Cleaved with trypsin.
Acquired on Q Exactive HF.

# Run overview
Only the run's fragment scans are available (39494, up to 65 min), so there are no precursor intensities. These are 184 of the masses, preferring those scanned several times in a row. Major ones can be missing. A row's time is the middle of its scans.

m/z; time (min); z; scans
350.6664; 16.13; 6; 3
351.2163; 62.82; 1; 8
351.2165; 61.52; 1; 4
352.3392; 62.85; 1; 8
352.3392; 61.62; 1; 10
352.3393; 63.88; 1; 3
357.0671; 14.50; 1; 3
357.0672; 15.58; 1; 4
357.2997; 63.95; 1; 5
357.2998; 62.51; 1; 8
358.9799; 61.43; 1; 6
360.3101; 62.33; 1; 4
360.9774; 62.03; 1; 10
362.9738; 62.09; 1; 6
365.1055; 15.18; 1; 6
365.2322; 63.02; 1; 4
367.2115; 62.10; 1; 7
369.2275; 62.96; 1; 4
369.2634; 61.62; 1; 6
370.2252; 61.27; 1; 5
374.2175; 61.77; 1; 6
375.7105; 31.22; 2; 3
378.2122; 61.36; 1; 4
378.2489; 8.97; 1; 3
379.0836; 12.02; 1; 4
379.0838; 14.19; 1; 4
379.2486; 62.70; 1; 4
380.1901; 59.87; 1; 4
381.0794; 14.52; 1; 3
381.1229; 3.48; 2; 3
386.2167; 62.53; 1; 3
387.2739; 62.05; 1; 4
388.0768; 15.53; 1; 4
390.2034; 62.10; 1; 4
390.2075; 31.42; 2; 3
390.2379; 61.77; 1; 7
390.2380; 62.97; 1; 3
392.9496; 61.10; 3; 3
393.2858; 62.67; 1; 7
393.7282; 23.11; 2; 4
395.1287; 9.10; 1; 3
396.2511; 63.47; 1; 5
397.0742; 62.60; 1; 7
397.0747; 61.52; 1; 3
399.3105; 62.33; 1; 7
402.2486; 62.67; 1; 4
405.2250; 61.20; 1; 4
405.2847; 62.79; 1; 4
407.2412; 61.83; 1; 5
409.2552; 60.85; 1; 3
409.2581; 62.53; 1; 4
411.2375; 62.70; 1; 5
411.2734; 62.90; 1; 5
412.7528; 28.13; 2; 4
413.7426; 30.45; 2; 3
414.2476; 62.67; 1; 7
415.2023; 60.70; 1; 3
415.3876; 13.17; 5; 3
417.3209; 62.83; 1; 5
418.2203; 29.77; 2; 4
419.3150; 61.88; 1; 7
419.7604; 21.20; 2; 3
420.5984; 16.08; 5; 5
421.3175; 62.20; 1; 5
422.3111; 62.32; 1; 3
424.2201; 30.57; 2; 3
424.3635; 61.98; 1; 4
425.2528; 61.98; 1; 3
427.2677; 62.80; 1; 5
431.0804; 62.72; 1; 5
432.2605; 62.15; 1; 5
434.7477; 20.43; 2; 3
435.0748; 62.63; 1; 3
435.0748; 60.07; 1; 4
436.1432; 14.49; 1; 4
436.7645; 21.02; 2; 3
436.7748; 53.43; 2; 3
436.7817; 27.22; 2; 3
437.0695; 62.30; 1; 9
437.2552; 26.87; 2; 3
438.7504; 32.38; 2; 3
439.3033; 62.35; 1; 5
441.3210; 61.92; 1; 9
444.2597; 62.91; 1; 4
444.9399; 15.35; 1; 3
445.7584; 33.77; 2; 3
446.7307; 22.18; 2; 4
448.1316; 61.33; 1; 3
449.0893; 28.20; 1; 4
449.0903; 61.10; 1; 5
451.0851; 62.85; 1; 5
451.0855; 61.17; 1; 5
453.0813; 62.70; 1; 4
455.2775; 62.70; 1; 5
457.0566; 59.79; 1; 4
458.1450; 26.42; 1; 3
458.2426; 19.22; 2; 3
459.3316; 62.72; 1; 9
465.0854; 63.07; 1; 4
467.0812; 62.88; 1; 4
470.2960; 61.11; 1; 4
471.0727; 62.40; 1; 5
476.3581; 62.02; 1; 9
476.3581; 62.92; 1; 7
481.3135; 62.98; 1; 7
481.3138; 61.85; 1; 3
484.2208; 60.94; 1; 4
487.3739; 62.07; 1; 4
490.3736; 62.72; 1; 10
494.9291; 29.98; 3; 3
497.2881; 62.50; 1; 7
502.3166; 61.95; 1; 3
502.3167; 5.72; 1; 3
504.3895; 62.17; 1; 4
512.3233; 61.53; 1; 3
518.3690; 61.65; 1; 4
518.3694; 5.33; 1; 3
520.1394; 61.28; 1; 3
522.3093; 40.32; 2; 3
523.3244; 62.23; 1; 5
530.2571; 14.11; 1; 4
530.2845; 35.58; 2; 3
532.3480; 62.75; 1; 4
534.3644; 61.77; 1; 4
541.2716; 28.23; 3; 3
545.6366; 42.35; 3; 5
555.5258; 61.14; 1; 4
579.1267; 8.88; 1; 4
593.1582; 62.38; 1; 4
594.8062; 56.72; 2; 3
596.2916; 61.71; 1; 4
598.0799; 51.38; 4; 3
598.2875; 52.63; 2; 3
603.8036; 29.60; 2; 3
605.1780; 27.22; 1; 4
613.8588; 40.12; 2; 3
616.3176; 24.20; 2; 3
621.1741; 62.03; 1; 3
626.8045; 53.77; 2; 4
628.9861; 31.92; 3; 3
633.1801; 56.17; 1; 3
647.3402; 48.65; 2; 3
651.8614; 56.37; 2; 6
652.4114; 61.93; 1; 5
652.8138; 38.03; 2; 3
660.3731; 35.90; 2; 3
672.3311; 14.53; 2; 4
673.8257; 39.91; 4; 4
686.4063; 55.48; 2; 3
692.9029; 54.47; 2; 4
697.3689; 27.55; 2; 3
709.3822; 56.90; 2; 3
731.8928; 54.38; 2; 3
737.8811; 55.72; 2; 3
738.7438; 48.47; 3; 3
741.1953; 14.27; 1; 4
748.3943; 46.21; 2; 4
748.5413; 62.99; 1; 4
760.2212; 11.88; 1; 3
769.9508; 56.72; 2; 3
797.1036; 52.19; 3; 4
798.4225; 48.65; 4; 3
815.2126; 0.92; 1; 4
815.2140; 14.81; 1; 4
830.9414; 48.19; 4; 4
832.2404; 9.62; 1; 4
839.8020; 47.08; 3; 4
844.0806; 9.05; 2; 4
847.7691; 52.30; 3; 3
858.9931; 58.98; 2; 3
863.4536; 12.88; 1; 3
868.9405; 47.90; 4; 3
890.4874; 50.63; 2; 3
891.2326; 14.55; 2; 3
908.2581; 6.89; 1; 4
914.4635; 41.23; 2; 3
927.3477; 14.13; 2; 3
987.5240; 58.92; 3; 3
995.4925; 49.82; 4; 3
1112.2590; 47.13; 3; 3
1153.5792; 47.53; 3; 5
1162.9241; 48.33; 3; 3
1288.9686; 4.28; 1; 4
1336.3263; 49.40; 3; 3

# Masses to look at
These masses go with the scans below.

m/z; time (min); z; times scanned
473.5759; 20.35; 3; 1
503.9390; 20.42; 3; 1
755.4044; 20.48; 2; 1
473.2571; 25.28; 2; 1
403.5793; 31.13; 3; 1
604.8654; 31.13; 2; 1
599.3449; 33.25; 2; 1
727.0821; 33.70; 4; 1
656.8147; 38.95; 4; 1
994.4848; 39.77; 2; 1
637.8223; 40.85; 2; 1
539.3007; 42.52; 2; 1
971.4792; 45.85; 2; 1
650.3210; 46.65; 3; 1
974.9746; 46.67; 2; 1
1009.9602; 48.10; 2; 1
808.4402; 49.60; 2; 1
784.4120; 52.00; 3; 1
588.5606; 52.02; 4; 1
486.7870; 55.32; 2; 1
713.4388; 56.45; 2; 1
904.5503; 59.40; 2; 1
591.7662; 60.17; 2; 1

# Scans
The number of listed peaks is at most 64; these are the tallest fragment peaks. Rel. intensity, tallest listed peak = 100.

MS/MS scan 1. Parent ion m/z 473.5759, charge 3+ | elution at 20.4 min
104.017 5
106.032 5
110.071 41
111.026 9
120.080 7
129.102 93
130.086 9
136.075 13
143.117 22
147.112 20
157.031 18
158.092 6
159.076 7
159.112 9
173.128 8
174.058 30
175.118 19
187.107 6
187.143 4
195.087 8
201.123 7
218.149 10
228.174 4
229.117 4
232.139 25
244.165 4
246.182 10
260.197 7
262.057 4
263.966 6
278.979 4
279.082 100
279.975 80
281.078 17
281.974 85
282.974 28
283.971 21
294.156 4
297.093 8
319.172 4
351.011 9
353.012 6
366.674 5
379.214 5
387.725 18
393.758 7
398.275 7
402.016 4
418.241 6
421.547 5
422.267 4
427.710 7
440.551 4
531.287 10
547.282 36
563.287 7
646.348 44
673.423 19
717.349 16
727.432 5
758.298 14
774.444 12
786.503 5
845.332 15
Ions assigned: 175.12 [y1], 232.14 [y2], 531.29 [y5], 717.35 [y7], 427.71 [y8^2+], 563.29 [y11^2+], 421.55 [y12^3+], 440.55 [y13^3+], 294.16 [b3], 158.09 [y1-NH3], 129.10 [a2], 110.07 [immonium H]
Ranked matches: {"VGHASIHADLADGR": "tentative", "VGHASLHADLADGR": "tentative"}

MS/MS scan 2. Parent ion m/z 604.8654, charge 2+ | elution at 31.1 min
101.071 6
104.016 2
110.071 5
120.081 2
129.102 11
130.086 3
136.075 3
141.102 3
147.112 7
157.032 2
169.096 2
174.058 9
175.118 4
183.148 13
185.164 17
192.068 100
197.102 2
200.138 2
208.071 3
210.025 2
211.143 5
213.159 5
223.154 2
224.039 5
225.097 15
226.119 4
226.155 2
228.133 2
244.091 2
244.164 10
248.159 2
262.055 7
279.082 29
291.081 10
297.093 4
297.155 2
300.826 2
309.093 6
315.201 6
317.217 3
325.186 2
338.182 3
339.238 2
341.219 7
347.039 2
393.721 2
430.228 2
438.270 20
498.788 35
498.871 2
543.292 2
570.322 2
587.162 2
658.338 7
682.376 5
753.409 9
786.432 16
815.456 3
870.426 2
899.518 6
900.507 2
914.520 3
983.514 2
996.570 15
Ions assigned: 147.11 [y1], 244.16 [y2], 315.20 [y3], 430.23 [y4], 658.34 [y6], 786.43 [y7], 393.72 [y7^2+], 899.52 [y8], 996.57 [y9], 498.79 [y9^2+], 213.16 [b2], 129.10 [y1-H2O], 130.09 [y1-NH3], 226.16 [y2-H2O], 185.16 [a2], 339.24 [PLK internal], 682.38 [PLKDLD internal]
Ranked matches: {"LVPLKDLDAPK": "firm"}

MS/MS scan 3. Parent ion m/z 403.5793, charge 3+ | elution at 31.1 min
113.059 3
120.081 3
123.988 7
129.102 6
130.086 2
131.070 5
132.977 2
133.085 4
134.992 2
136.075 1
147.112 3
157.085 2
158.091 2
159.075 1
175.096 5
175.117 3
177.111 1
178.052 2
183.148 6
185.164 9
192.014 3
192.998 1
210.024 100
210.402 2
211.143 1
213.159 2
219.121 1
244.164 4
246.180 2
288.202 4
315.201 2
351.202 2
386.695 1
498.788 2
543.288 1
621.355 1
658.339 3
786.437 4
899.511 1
The same neutral mass as scan 2, in a different charge state and at about the same time. The peaks in common include that scan's b2, y1, y2, y3, y6, y7, y8 and y9^2+.
Ions assigned: 147.11 [y1], 244.16 [y2], 315.20 [y3], 658.34 [y6], 786.44 [y7], 899.51 [y8], 498.79 [y9^2+], 213.16 [b2], 129.10 [y1-H2O], 130.09 [y1-NH3], 185.16 [a2]
Ranked matches: {"LVPLKDLDAPK": "firm"}

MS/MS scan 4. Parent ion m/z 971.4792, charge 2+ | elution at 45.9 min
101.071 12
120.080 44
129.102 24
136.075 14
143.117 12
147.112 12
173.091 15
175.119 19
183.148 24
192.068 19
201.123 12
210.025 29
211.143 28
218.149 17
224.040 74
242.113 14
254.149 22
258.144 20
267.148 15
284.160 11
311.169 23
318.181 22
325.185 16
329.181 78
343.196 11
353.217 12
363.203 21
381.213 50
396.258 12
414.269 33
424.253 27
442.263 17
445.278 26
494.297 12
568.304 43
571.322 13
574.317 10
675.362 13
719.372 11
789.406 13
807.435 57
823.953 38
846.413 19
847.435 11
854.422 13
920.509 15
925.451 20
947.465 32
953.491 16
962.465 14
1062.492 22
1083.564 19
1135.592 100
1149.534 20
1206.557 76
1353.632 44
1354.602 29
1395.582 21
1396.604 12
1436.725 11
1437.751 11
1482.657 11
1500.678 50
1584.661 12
Ions assigned: 147.11 [y1], 218.15 [y2], 445.28 [y4], 574.32 [y5], 675.36 [y6], 789.41 [y7], 947.47 [y9], 1062.49 [y10], 1149.53 [y11], 1206.56 [y12], 1353.63 [y13], 1500.68 [y14], 173.09 [b2], 329.18 [b4], 442.26 [b5], 129.10 [y1-H2O], 201.12 [y2-NH3], 254.15 [b3-H2O], 311.17 [b4-H2O], 424.25 [b5-H2O], 571.32 [b6-H2O], 414.27 [a5], 962.47 [parent-H2O^2+], 258.14 [TVG internal], 318.18 [GIF internal], 120.08 [immonium F]
Ranked matches: {"ATVGIFFGSDTGNTENIAK": "firm"}

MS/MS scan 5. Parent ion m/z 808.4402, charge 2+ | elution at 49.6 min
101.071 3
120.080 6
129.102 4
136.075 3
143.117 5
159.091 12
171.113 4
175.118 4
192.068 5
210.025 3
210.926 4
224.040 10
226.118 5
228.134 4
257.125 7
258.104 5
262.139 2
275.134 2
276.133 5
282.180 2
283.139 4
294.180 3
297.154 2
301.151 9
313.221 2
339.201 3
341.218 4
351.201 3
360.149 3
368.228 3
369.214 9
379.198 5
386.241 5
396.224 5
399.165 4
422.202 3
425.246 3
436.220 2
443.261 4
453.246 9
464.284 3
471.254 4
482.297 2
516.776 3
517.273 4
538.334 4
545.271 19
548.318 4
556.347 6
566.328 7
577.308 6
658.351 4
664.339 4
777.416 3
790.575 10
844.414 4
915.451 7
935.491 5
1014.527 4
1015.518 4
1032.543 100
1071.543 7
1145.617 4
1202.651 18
Ions assigned: 175.12 [y1], 577.31 [y5], 664.34 [y6], 777.42 [y7], 935.49 [y9], 1032.54 [y10], 516.78 [y10^2+], 1145.62 [y11], 1202.65 [y12], 301.15 [b4], 471.25 [b6], 1014.53 [y10-H2O], 1015.52 [y10-NH3], 226.12 [b3-H2O], 283.14 [b4-H2O], 396.22 [b5-H2O], 453.25 [b6-H2O], 566.33 [b7-H2O], 443.26 [a6], 143.12 [GI-CO internal], 171.11 [GI internal], 228.13 [GIG internal], 341.22 [GIGI internal], 369.21 [IPGT internal], 120.08 [immonium F], 517.27 [y10^2+ isotope]
Ranked matches: {"GSVGIGIPGTLSPFTGR": "firm"}
Probably co-isolated: TSNGWGVAGELPWDK (2+, m/z 808.89): 262.14 [y2], 360.15 [b4], 545.27 [y4], 658.35 [y5], 844.41 [y7], 915.45 [y8], 1071.54 [y10]

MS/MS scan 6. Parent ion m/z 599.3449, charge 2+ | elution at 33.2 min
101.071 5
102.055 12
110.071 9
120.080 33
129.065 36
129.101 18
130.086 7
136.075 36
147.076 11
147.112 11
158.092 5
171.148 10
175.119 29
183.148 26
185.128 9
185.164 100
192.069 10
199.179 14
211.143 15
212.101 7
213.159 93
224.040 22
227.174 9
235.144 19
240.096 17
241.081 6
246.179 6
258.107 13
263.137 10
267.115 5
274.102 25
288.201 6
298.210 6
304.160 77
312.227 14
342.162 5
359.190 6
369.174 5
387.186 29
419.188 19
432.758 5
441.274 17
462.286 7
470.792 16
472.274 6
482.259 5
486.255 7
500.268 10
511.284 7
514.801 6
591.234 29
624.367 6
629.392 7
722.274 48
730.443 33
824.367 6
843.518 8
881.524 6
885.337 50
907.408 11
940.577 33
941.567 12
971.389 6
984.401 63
Ions assigned: 147.11 [y1], 246.18 [y2], 629.39 [y6], 730.44 [y7], 843.52 [y8], 940.58 [y9], 470.79 [y9^2+], 258.11 [b2], 129.10 [y1-H2O], 130.09 [y1-NH3], 240.10 [b2-H2O], 241.08 [b2-NH3], 102.06 [a1], 101.07 [immonium Q]
Ranked matches: {"EQPLTAQLAVK": "good"}
Probably co-isolated: LVVYMGDDER (2+, m/z 598.78): 175.12 [y1], 213.16 [b2], 304.16 [y2], 312.23 [b3], 419.19 [y3], 591.23 [y5], 722.27 [y6], 885.34 [y7], 984.40 [y8]

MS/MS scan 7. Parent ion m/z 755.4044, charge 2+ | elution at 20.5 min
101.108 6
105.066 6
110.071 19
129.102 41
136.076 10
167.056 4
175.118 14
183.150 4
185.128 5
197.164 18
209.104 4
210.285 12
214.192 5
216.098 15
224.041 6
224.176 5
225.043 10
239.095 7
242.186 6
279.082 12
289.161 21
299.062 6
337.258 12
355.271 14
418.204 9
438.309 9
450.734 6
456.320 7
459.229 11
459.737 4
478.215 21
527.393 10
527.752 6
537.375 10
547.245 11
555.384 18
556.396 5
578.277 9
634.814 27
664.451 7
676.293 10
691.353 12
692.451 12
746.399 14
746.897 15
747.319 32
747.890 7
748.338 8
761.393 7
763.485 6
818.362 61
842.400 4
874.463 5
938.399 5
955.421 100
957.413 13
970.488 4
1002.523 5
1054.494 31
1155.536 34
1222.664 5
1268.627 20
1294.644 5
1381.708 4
Ions assigned: 175.12 [y1], 289.16 [y2], 418.20 [y3], 547.25 [y4], 676.29 [y5], 747.32 [y6], 818.36 [y7], 955.42 [y8], 478.22 [y8^2+], 1054.49 [y9], 527.75 [y9^2+], 1155.54 [y10], 578.28 [y10^2+], 1268.63 [y11], 634.81 [y11^2+], 1381.71 [y12], 691.35 [y12^2+], 242.19 [b2], 355.27 [b3], 456.32 [b4], 555.38 [b5], 692.45 [b6], 763.49 [b7], 938.40 [y8-NH3], 224.18 [b2-H2O], 337.26 [b3-H2O], 438.31 [b4-H2O], 537.38 [b5-H2O], 101.11 [a1], 214.19 [a2], 527.39 [a5], 664.45 [a6], 746.40 [parent-H2O^2+], 746.90 [parent-NH3^2+], 209.10 [HA internal], 110.07 [immonium H]
Ranked matches: {"KLLTVHAAEEENR": "firm"}

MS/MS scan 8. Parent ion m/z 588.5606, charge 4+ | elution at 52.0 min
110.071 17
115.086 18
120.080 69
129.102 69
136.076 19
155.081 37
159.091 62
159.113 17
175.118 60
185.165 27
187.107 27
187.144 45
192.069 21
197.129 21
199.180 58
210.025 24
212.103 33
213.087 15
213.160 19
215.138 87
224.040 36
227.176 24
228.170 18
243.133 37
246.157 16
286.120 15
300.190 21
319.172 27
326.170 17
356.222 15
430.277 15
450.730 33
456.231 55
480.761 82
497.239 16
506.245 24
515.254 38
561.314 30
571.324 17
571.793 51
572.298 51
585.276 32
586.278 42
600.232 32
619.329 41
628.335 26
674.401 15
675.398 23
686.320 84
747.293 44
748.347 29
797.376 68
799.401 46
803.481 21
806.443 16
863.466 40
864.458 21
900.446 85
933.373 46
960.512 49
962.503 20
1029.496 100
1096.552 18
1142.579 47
Ions assigned: 175.12 [y1], 319.17 [y3], 456.23 [y4], 585.28 [y5], 686.32 [y6], 799.40 [y7], 900.45 [y8], 450.73 [y8^2+], 1029.50 [y9], 515.25 [y9^2+], 1142.58 [y10], 571.79 [y10^2+], 628.34 [y11^2+], 228.17 [b2], 586.28 [b5], 797.38 [b7], 1096.55 [b10], 506.25 [y9-H2O^2+], 619.33 [y11-H2O^2+], 300.19 [LSV internal], 110.07 [immonium H], 572.30 [y10^2+ isotope]
Ranked matches: {"VKQDDPNLSVIIETLTEHGSR": "firm"}

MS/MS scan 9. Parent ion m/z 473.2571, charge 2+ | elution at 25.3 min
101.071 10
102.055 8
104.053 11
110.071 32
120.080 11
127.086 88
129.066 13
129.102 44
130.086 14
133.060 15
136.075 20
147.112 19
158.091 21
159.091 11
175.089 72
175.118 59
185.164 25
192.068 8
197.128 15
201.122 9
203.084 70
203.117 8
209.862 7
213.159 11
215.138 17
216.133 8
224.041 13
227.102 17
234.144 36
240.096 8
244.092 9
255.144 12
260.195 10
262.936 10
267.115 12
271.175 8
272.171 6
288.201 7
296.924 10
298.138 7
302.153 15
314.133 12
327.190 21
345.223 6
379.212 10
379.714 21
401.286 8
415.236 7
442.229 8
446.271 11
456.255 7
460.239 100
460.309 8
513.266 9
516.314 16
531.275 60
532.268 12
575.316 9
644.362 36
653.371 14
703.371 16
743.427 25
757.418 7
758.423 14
Ions assigned: 147.11 [y1], 234.14 [y2], 460.24 [y4], 531.28 [y5], 644.36 [y6], 743.43 [y7], 203.08 [b2], 302.15 [b3], 415.24 [b4], 129.10 [y1-H2O], 130.09 [y1-NH3], 216.13 [y2-H2O], 442.23 [y4-H2O], 513.27 [y5-H2O], 175.09 [a2], 298.14 [APE internal], 314.13 [PES internal], 102.06 [immonium E], 104.05 [immonium M]
Ranked matches: {"AMVIAPESK": "firm"}

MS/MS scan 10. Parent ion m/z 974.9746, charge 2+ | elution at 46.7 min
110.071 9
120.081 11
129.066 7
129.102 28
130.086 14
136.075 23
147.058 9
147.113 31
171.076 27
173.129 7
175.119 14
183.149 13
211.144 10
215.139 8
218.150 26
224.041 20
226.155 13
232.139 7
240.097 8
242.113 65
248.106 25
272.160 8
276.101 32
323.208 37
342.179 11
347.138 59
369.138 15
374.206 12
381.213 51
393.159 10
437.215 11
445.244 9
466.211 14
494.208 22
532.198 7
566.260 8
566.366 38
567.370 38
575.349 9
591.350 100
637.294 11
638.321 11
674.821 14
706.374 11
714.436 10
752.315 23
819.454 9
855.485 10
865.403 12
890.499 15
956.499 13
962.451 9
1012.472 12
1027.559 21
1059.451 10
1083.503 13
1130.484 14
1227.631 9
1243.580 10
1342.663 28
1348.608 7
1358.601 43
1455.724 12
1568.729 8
Ions assigned: 147.11 [y1], 218.15 [y2], 381.21 [y3], 591.35 [y5], 706.37 [y6], 819.45 [y7], 890.50 [y8], 1027.56 [y9], 1227.63 [y11], 1342.66 [y12], 1455.72 [y13], 276.10 [b2], 347.14 [b3], 494.21 [b4], 1059.45 [b9], 1130.48 [b10], 1243.58 [b11], 1358.60 [b12], 1568.73 [b14], 129.10 [y1-H2O], 130.09 [y1-NH3], 248.11 [a2], 466.21 [a4], 183.15 [PI-CO internal], 211.14 [PI internal], 374.21 [PIY internal], 393.16 [C[+71.0371]AF internal], 437.22 [HALD internal], 445.24 [PIYA internal], 110.07 [immonium H], 120.08 [immonium F], 136.08 [immonium Y]
Ranked matches: {"TC[+71.0371]AFIDAEHALDPIYAK": "good"}

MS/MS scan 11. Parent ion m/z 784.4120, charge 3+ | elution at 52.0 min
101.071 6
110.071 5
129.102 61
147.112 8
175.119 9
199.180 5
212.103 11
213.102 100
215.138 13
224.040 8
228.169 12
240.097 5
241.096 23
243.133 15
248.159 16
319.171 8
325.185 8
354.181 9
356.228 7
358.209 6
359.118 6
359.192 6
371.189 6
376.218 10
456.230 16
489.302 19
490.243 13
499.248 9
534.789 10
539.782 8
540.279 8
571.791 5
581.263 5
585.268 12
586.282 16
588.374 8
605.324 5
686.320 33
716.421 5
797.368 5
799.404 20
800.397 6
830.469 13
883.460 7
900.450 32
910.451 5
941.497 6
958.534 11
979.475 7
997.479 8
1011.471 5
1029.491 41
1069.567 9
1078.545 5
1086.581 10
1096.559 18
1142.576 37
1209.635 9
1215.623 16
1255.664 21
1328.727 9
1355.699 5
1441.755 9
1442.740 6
The same neutral mass as scan 8, in a different charge state and at about the same time. The peaks in common include scan 8's y4, y5, y6, y7, y8, y9, y10 and y10^2+.
Ions assigned: 175.12 [y1], 319.17 [y3], 456.23 [y4], 585.27 [y5], 686.32 [y6], 799.40 [y7], 900.45 [y8], 1029.49 [y9], 1142.58 [y10], 571.79 [y10^2+], 1255.66 [y11], 1441.76 [y13], 883.46 [y16^2+], 228.17 [b2], 356.23 [b3], 586.28 [b5], 797.37 [b7], 910.45 [b8], 997.48 [b9], 499.25 [b9^2+], 1096.56 [b10], 1209.64 [b11], 605.32 [b11^2+], 1011.47 [y9-H2O], 979.48 [b9-H2O], 490.24 [b9-H2O^2+], 1078.55 [b10-H2O], 539.78 [b10-H2O^2+], 212.10 [PN internal], 215.14 [TL internal], 243.13 [IE internal], 325.19 [PNL internal], 359.12 [QDD internal], 101.07 [immonium Q], 110.07 [immonium H], 540.28 [b10-H2O^2+ isotope]
Ranked matches: {"VKQDDPNLSVIIETLTEHGSR": "firm"}

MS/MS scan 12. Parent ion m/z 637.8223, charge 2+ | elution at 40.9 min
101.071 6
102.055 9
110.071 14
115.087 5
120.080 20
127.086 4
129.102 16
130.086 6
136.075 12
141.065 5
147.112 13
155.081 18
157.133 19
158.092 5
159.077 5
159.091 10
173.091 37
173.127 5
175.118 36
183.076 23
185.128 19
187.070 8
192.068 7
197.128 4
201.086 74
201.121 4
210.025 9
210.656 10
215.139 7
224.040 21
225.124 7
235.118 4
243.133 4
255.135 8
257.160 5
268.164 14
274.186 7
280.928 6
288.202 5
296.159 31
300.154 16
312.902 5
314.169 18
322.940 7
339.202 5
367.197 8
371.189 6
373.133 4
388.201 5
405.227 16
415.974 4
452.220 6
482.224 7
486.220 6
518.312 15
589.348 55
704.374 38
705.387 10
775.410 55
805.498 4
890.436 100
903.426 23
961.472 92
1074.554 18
Ions assigned: 175.12 [y1], 274.19 [y2], 405.23 [y3], 518.31 [y4], 589.35 [y5], 704.37 [y6], 775.41 [y7], 890.44 [y8], 961.47 [y9], 1074.55 [y10], 201.09 [b2], 314.17 [b3], 158.09 [y1-NH3], 257.16 [y2-NH3], 388.20 [y3-NH3], 183.08 [b2-H2O], 296.16 [b3-H2O], 367.20 [b4-H2O], 482.22 [b5-H2O], 102.06 [a1], 173.09 [a2], 157.13 [AL-CO internal], 159.08 [AD-CO internal], 185.13 [AL internal], 187.07 [AD internal], 300.15 [LAD internal], 371.19 [ALAD internal], 373.13 [ADAD internal]
Ranked matches: {"EALADADALMVR": "firm"}

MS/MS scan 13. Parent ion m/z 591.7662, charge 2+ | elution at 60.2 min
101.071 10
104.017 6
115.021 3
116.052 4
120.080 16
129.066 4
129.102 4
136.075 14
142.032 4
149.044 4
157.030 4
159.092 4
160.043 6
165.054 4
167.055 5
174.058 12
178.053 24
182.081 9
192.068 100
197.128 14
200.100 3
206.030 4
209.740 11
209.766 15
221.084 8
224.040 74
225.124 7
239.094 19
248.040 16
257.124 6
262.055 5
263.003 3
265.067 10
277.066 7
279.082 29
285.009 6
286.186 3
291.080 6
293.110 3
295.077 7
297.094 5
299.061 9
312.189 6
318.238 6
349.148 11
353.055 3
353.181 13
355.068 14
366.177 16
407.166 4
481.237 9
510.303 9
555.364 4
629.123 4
Ions assigned: 182.08 [y1], 225.12 [b2], 353.18 [b3], 481.24 [b4], 293.11 [y2-NH3], 197.13 [a2], 101.07 [immonium Q], 120.08 [immonium F], 136.08 [immonium Y]
Ranked matches: {"[-17.0265]-QIQQMFNQY": "tentative"}

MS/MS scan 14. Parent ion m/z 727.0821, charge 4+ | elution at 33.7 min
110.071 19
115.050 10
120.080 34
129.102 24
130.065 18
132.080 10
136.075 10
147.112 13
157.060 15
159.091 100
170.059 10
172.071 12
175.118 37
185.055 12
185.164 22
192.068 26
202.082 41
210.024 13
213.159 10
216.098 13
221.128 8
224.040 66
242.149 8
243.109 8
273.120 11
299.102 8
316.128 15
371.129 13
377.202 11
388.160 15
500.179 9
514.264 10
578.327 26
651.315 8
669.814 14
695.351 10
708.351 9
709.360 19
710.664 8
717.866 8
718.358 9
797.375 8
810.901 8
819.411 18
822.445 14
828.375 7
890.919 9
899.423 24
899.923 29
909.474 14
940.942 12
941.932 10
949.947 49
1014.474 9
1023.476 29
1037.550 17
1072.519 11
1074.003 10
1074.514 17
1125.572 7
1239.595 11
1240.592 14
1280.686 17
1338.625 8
Ions assigned: none
Ranked matches: unidentified

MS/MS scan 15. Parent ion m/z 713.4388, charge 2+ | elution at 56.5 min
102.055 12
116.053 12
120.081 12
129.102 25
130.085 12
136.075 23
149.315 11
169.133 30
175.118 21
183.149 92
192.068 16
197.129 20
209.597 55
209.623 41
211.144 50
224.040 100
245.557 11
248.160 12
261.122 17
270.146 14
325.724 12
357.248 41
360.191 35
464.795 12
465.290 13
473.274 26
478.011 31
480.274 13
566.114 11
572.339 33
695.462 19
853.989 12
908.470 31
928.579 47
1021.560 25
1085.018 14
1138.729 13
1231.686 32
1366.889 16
Ions assigned: none
Ranked matches: none found

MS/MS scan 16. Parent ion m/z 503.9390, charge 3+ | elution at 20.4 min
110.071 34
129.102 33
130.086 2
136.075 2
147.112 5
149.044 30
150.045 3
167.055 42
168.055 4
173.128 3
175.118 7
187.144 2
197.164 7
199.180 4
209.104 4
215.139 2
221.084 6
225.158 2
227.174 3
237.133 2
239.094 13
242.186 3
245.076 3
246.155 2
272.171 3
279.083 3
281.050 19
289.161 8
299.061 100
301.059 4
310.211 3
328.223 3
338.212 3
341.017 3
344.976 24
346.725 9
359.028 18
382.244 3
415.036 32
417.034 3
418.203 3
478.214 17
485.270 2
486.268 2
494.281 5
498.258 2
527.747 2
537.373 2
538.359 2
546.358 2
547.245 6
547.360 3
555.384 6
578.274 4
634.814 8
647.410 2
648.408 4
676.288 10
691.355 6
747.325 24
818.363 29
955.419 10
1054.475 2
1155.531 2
Same neutral mass as scan 7, in a different charge state and at about the same time. The peaks in common include scan 7's y7, y8, y8^2+, y9^2+, y10, y10^2+, y11^2+ and y12^2+.
Ions assigned: 175.12 [y1], 289.16 [y2], 418.20 [y3], 547.25 [y4], 676.29 [y5], 747.33 [y6], 818.36 [y7], 955.42 [y8], 478.21 [y8^2+], 527.75 [y9^2+], 1155.53 [y10], 578.27 [y10^2+], 634.81 [y11^2+], 691.36 [y12^2+], 242.19 [b2], 555.38 [b5], 346.73 [b6^2+], 382.24 [b7^2+], 225.16 [b2-NH3], 537.37 [b5-H2O], 538.36 [b5-NH3], 338.21 [b6-NH3^2+], 498.26 [parent-NH3^3+], 310.21 [LLT-H2O internal], 328.22 [LLT internal], 110.07 [immonium H]
Ranked matches: {"KLLTVHAAEEENR": "firm"}

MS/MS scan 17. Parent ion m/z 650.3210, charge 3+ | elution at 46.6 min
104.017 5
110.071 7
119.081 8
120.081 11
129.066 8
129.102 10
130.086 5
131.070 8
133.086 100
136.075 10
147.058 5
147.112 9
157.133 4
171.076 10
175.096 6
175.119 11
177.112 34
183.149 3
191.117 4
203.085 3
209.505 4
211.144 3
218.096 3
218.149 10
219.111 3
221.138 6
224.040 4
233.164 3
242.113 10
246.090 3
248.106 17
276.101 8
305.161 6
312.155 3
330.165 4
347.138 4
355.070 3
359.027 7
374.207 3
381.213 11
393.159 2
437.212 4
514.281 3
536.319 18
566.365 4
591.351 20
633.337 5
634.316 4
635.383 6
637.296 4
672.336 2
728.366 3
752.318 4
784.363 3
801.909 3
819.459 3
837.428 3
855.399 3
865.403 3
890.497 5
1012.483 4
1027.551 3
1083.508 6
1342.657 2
The same neutral mass as scan 10, in a different charge state and at about the same time. Shared peaks include that scan's y1, y2, y3, y5, y7, y8, y9 and y12.
Ions assigned: 147.11 [y1], 218.15 [y2], 381.21 [y3], 591.35 [y5], 819.46 [y7], 890.50 [y8], 1027.55 [y9], 514.28 [y9^2+], 1342.66 [y12], 801.91 [y14^2+], 837.43 [y15^2+], 276.10 [b2], 347.14 [b3], 129.10 [y1-H2O], 130.09 [y1-NH3], 248.11 [a2], 374.21 [PIY internal], 393.16 [C[+71.0371]AF internal], 437.21 [HALD internal], 110.07 [immonium H], 120.08 [immonium F], 136.08 [immonium Y]
Ranked matches: {"TC[+71.0371]AFIDAEHALDPIYAK": "good"}

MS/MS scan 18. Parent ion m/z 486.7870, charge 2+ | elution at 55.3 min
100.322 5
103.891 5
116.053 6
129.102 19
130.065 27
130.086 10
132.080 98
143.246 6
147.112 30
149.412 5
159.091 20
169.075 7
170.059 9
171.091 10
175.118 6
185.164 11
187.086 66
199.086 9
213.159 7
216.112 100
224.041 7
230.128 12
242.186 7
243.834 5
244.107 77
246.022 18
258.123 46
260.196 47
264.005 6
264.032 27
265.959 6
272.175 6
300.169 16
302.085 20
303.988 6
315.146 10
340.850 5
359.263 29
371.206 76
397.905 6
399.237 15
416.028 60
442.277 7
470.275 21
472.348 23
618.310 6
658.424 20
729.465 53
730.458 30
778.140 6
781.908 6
Ions assigned: 147.11 [y1], 260.20 [y2], 359.26 [y3], 472.35 [y4], 658.42 [y5], 729.47 [y6], 244.11 [b2], 315.15 [b3], 129.10 [y1-H2O], 130.09 [y1-NH3], 242.19 [y2-H2O], 216.11 [a2], 371.21 [AWL internal], 399.24 [WLV internal], 470.28 [AWLV internal], 159.09 [immonium W]
Ranked matches: {"GWAWLVLK": "firm"}

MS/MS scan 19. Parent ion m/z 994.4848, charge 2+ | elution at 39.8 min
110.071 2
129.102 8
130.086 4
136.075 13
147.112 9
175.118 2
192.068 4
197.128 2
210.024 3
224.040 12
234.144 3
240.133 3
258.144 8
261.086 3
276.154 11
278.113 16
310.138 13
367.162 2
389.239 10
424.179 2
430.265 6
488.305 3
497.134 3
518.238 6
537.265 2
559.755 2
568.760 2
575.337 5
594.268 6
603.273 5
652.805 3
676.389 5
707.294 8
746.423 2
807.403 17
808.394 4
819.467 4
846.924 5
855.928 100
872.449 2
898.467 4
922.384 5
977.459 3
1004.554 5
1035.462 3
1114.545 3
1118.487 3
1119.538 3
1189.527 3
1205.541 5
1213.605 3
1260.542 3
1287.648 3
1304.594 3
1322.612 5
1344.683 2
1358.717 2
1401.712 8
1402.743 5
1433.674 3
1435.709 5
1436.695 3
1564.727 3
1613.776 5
Ions assigned: 147.11 [y1], 276.15 [y2], 389.24 [y3], 488.31 [y4], 575.34 [y5], 676.39 [y6], 1004.55 [y9], 1344.68 [y13], 1401.71 [y14], 1613.78 [y16], 807.40 [y16^2+], 855.93 [y17^2+], 278.11 [b2], 129.10 [y1-H2O], 130.09 [y1-NH3], 258.14 [y2-H2O], 846.92 [y17-H2O^2+], 261.09 [b2-NH3], 310.14 [PPN[+0.9840] internal], 367.16 [PPN[+0.9840]G internal], 424.18 [NPPN[+0.9840] internal], 136.08 [immonium Y]
Ranked matches: {"YNPPN[+0.9840]GGPADTNLTSVIEK": "firm"}

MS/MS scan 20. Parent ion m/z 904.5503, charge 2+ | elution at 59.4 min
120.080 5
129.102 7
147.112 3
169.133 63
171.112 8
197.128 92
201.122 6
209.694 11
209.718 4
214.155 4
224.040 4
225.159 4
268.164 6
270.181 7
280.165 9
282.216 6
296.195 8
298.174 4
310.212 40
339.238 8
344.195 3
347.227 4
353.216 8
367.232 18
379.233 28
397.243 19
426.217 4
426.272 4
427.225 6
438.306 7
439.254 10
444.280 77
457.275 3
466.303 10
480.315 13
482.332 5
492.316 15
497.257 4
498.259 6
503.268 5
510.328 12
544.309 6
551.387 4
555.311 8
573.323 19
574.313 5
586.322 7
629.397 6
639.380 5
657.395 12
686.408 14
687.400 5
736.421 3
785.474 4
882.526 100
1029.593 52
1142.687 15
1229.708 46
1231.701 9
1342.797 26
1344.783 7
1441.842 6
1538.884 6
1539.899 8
Ions assigned: 147.11 [y1], 347.23 [y3], 444.28 [y4], 573.32 [y5], 686.41 [y6], 785.47 [y7], 882.53 [y8], 1029.59 [y9], 1142.69 [y10], 1229.71 [y11], 1342.80 [y12], 171.11 [b2], 270.18 [b3], 367.23 [b4], 466.30 [b5], 129.10 [y1-H2O], 426.27 [y4-H2O], 555.31 [y5-H2O], 339.24 [a4], 438.31 [a5], 169.13 [VP-CO internal], 197.13 [VP internal], 201.12 [IS internal], 280.17 [PSL-H2O internal], 296.20 [VPV internal], 298.17 [PSL internal], 310.21 [PVI internal], 344.20 [FPV internal], 353.22 [GVPV internal], 397.24 [PVIS internal], 439.25 [PVIE internal], 510.33 [PVISL internal], 657.40 [PVISLF internal], 120.08 [immonium F]
Ranked matches: {"LGVPVISLFPVIEPSLK": "firm"}

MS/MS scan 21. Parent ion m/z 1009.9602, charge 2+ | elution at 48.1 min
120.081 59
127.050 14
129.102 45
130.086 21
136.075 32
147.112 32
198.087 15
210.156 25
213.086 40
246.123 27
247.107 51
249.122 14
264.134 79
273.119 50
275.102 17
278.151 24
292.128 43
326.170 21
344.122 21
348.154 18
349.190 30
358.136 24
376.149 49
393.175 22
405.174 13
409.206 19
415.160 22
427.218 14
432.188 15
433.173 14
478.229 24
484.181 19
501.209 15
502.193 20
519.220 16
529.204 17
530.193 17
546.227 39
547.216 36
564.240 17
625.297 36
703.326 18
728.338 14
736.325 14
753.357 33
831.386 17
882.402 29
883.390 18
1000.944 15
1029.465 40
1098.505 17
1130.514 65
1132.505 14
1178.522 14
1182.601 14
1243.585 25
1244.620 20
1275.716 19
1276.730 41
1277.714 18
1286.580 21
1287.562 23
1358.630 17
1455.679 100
Ions assigned: 147.11 [y1], 278.15 [y2], 349.19 [y3], 478.23 [y4], 625.30 [y5], 753.36 [y6], 882.40 [y7], 1029.47 [y8], 1130.51 [y9], 1243.59 [y10], 1358.63 [y11], 1455.68 [y12], 728.34 [y12^2+], 292.13 [b2], 393.18 [b3], 564.24 [b5], 129.10 [y1-H2O], 130.09 [y1-NH3], 736.33 [y6-NH3], 275.10 [b2-NH3], 376.15 [b3-NH3], 432.19 [b4-H2O], 433.17 [b4-NH3], 546.23 [b5-H2O], 547.22 [b5-NH3], 264.13 [a2], 1000.94 [parent-H2O^2+], 213.09 [PD internal], 249.12 [TF internal], 273.12 [TGN internal], 326.17 [PDI internal], 348.15 [FEA internal], 405.17 [FEQ internal], 427.22 [PDIT internal], 703.33 [PDITFE internal], 120.08 [immonium F], 136.08 [immonium Y]
Ranked matches: {"QYTGNPDITFEQFEAMK": "firm"}

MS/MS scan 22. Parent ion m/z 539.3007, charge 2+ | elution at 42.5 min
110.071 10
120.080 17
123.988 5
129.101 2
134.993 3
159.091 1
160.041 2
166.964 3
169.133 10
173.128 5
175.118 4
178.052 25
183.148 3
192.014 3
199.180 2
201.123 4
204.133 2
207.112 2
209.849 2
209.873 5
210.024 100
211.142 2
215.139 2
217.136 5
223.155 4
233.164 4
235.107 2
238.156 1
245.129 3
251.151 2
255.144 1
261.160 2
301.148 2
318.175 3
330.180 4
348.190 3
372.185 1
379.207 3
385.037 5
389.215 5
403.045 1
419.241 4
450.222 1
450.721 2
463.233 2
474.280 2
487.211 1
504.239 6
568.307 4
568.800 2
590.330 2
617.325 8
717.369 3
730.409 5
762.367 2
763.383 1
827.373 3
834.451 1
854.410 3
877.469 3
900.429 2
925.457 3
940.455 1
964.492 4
Ions assigned: 204.13 [y2], 318.18 [y3], 389.22 [y4], 504.24 [y5], 617.33 [y6], 730.41 [y7], 877.47 [y8], 964.49 [y9], 201.12 [b2], 348.19 [b3], 129.10 [y1-H2O], 301.15 [y3-NH3], 372.19 [y4-NH3], 487.21 [y5-NH3], 330.18 [b3-H2O], 173.13 [a2], 120.08 [immonium F]
Ranked matches: {"ISFLIDANGK": "firm"}

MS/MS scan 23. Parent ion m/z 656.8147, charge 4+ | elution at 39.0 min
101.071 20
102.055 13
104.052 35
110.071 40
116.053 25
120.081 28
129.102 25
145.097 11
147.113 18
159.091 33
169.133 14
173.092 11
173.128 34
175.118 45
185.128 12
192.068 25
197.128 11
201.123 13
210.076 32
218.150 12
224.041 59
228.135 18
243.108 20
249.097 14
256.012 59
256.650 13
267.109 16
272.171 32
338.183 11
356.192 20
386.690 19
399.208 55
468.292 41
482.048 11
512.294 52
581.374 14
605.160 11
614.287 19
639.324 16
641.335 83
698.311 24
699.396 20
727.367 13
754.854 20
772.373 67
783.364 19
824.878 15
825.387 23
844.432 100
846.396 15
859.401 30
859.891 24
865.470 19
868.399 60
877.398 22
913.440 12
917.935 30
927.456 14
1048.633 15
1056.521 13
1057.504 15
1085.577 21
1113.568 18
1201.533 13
Ions assigned: 175.12 [y1], 399.21 [y3], 512.29 [y4], 256.65 [y4^2+], 641.34 [y5], 772.37 [y6], 386.69 [y6^2+], 614.29 [b5], 727.37 [b6], 1201.53 [b9], 698.31 [b11^2+], 754.85 [b12^2+], 783.36 [b13^2+], 877.40 [b15^2+], 824.88 [b14-H2O^2+], 868.40 [b15-H2O^2+], 917.94 [b16-H2O^2+], 173.13 [IS-CO internal], 201.12 [IS internal], 228.14 [GLG internal], 338.18 [ISH internal], 101.07 [immonium Q], 102.06 [immonium E], 104.05 [immonium M], 110.07 [immonium H], 159.09 [immonium W], 825.39 [b14-H2O^2+ isotope]
Ranked matches: {"RAEQELC[+71.0371]NWHGLGTSVMEISHR": "good"}

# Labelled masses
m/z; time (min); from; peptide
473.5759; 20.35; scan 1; VGHASIHADLADGR (I or L uncertain)
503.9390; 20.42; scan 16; KLLTVHAAEEENR
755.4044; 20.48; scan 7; KLLTVHAAEEENR
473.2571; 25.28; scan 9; AMVIAPESK
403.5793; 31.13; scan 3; LVPLKDLDAPK
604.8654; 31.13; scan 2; LVPLKDLDAPK
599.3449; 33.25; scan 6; EQPLTAQLAVK
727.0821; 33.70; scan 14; no label
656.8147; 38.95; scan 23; RAEQELC[+71.0371]NWHGLGTSVMEISHR
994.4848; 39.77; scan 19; YNPPN[+0.9840]GGPADTNLTSVIEK
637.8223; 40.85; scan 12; EALADADALMVR
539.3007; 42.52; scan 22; ISFLIDANGK
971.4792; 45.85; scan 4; ATVGIFFGSDTGNTENIAK
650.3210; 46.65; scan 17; TC[+71.0371]AFIDAEHALDPIYAK
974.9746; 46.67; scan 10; TC[+71.0371]AFIDAEHALDPIYAK
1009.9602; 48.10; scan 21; QYTGNPDITFEQFEAMK
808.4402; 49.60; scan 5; GSVGIGIPGTLSPFTGR
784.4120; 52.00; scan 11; VKQDDPNLSVIIETLTEHGSR
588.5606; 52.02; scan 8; VKQDDPNLSVIIETLTEHGSR
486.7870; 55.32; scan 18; GWAWLVLK
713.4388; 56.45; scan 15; no label
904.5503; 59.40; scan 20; LGVPVISLFPVIEPSLK
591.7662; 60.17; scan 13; [-17.0265]-QIQQMFNQY (uncertain)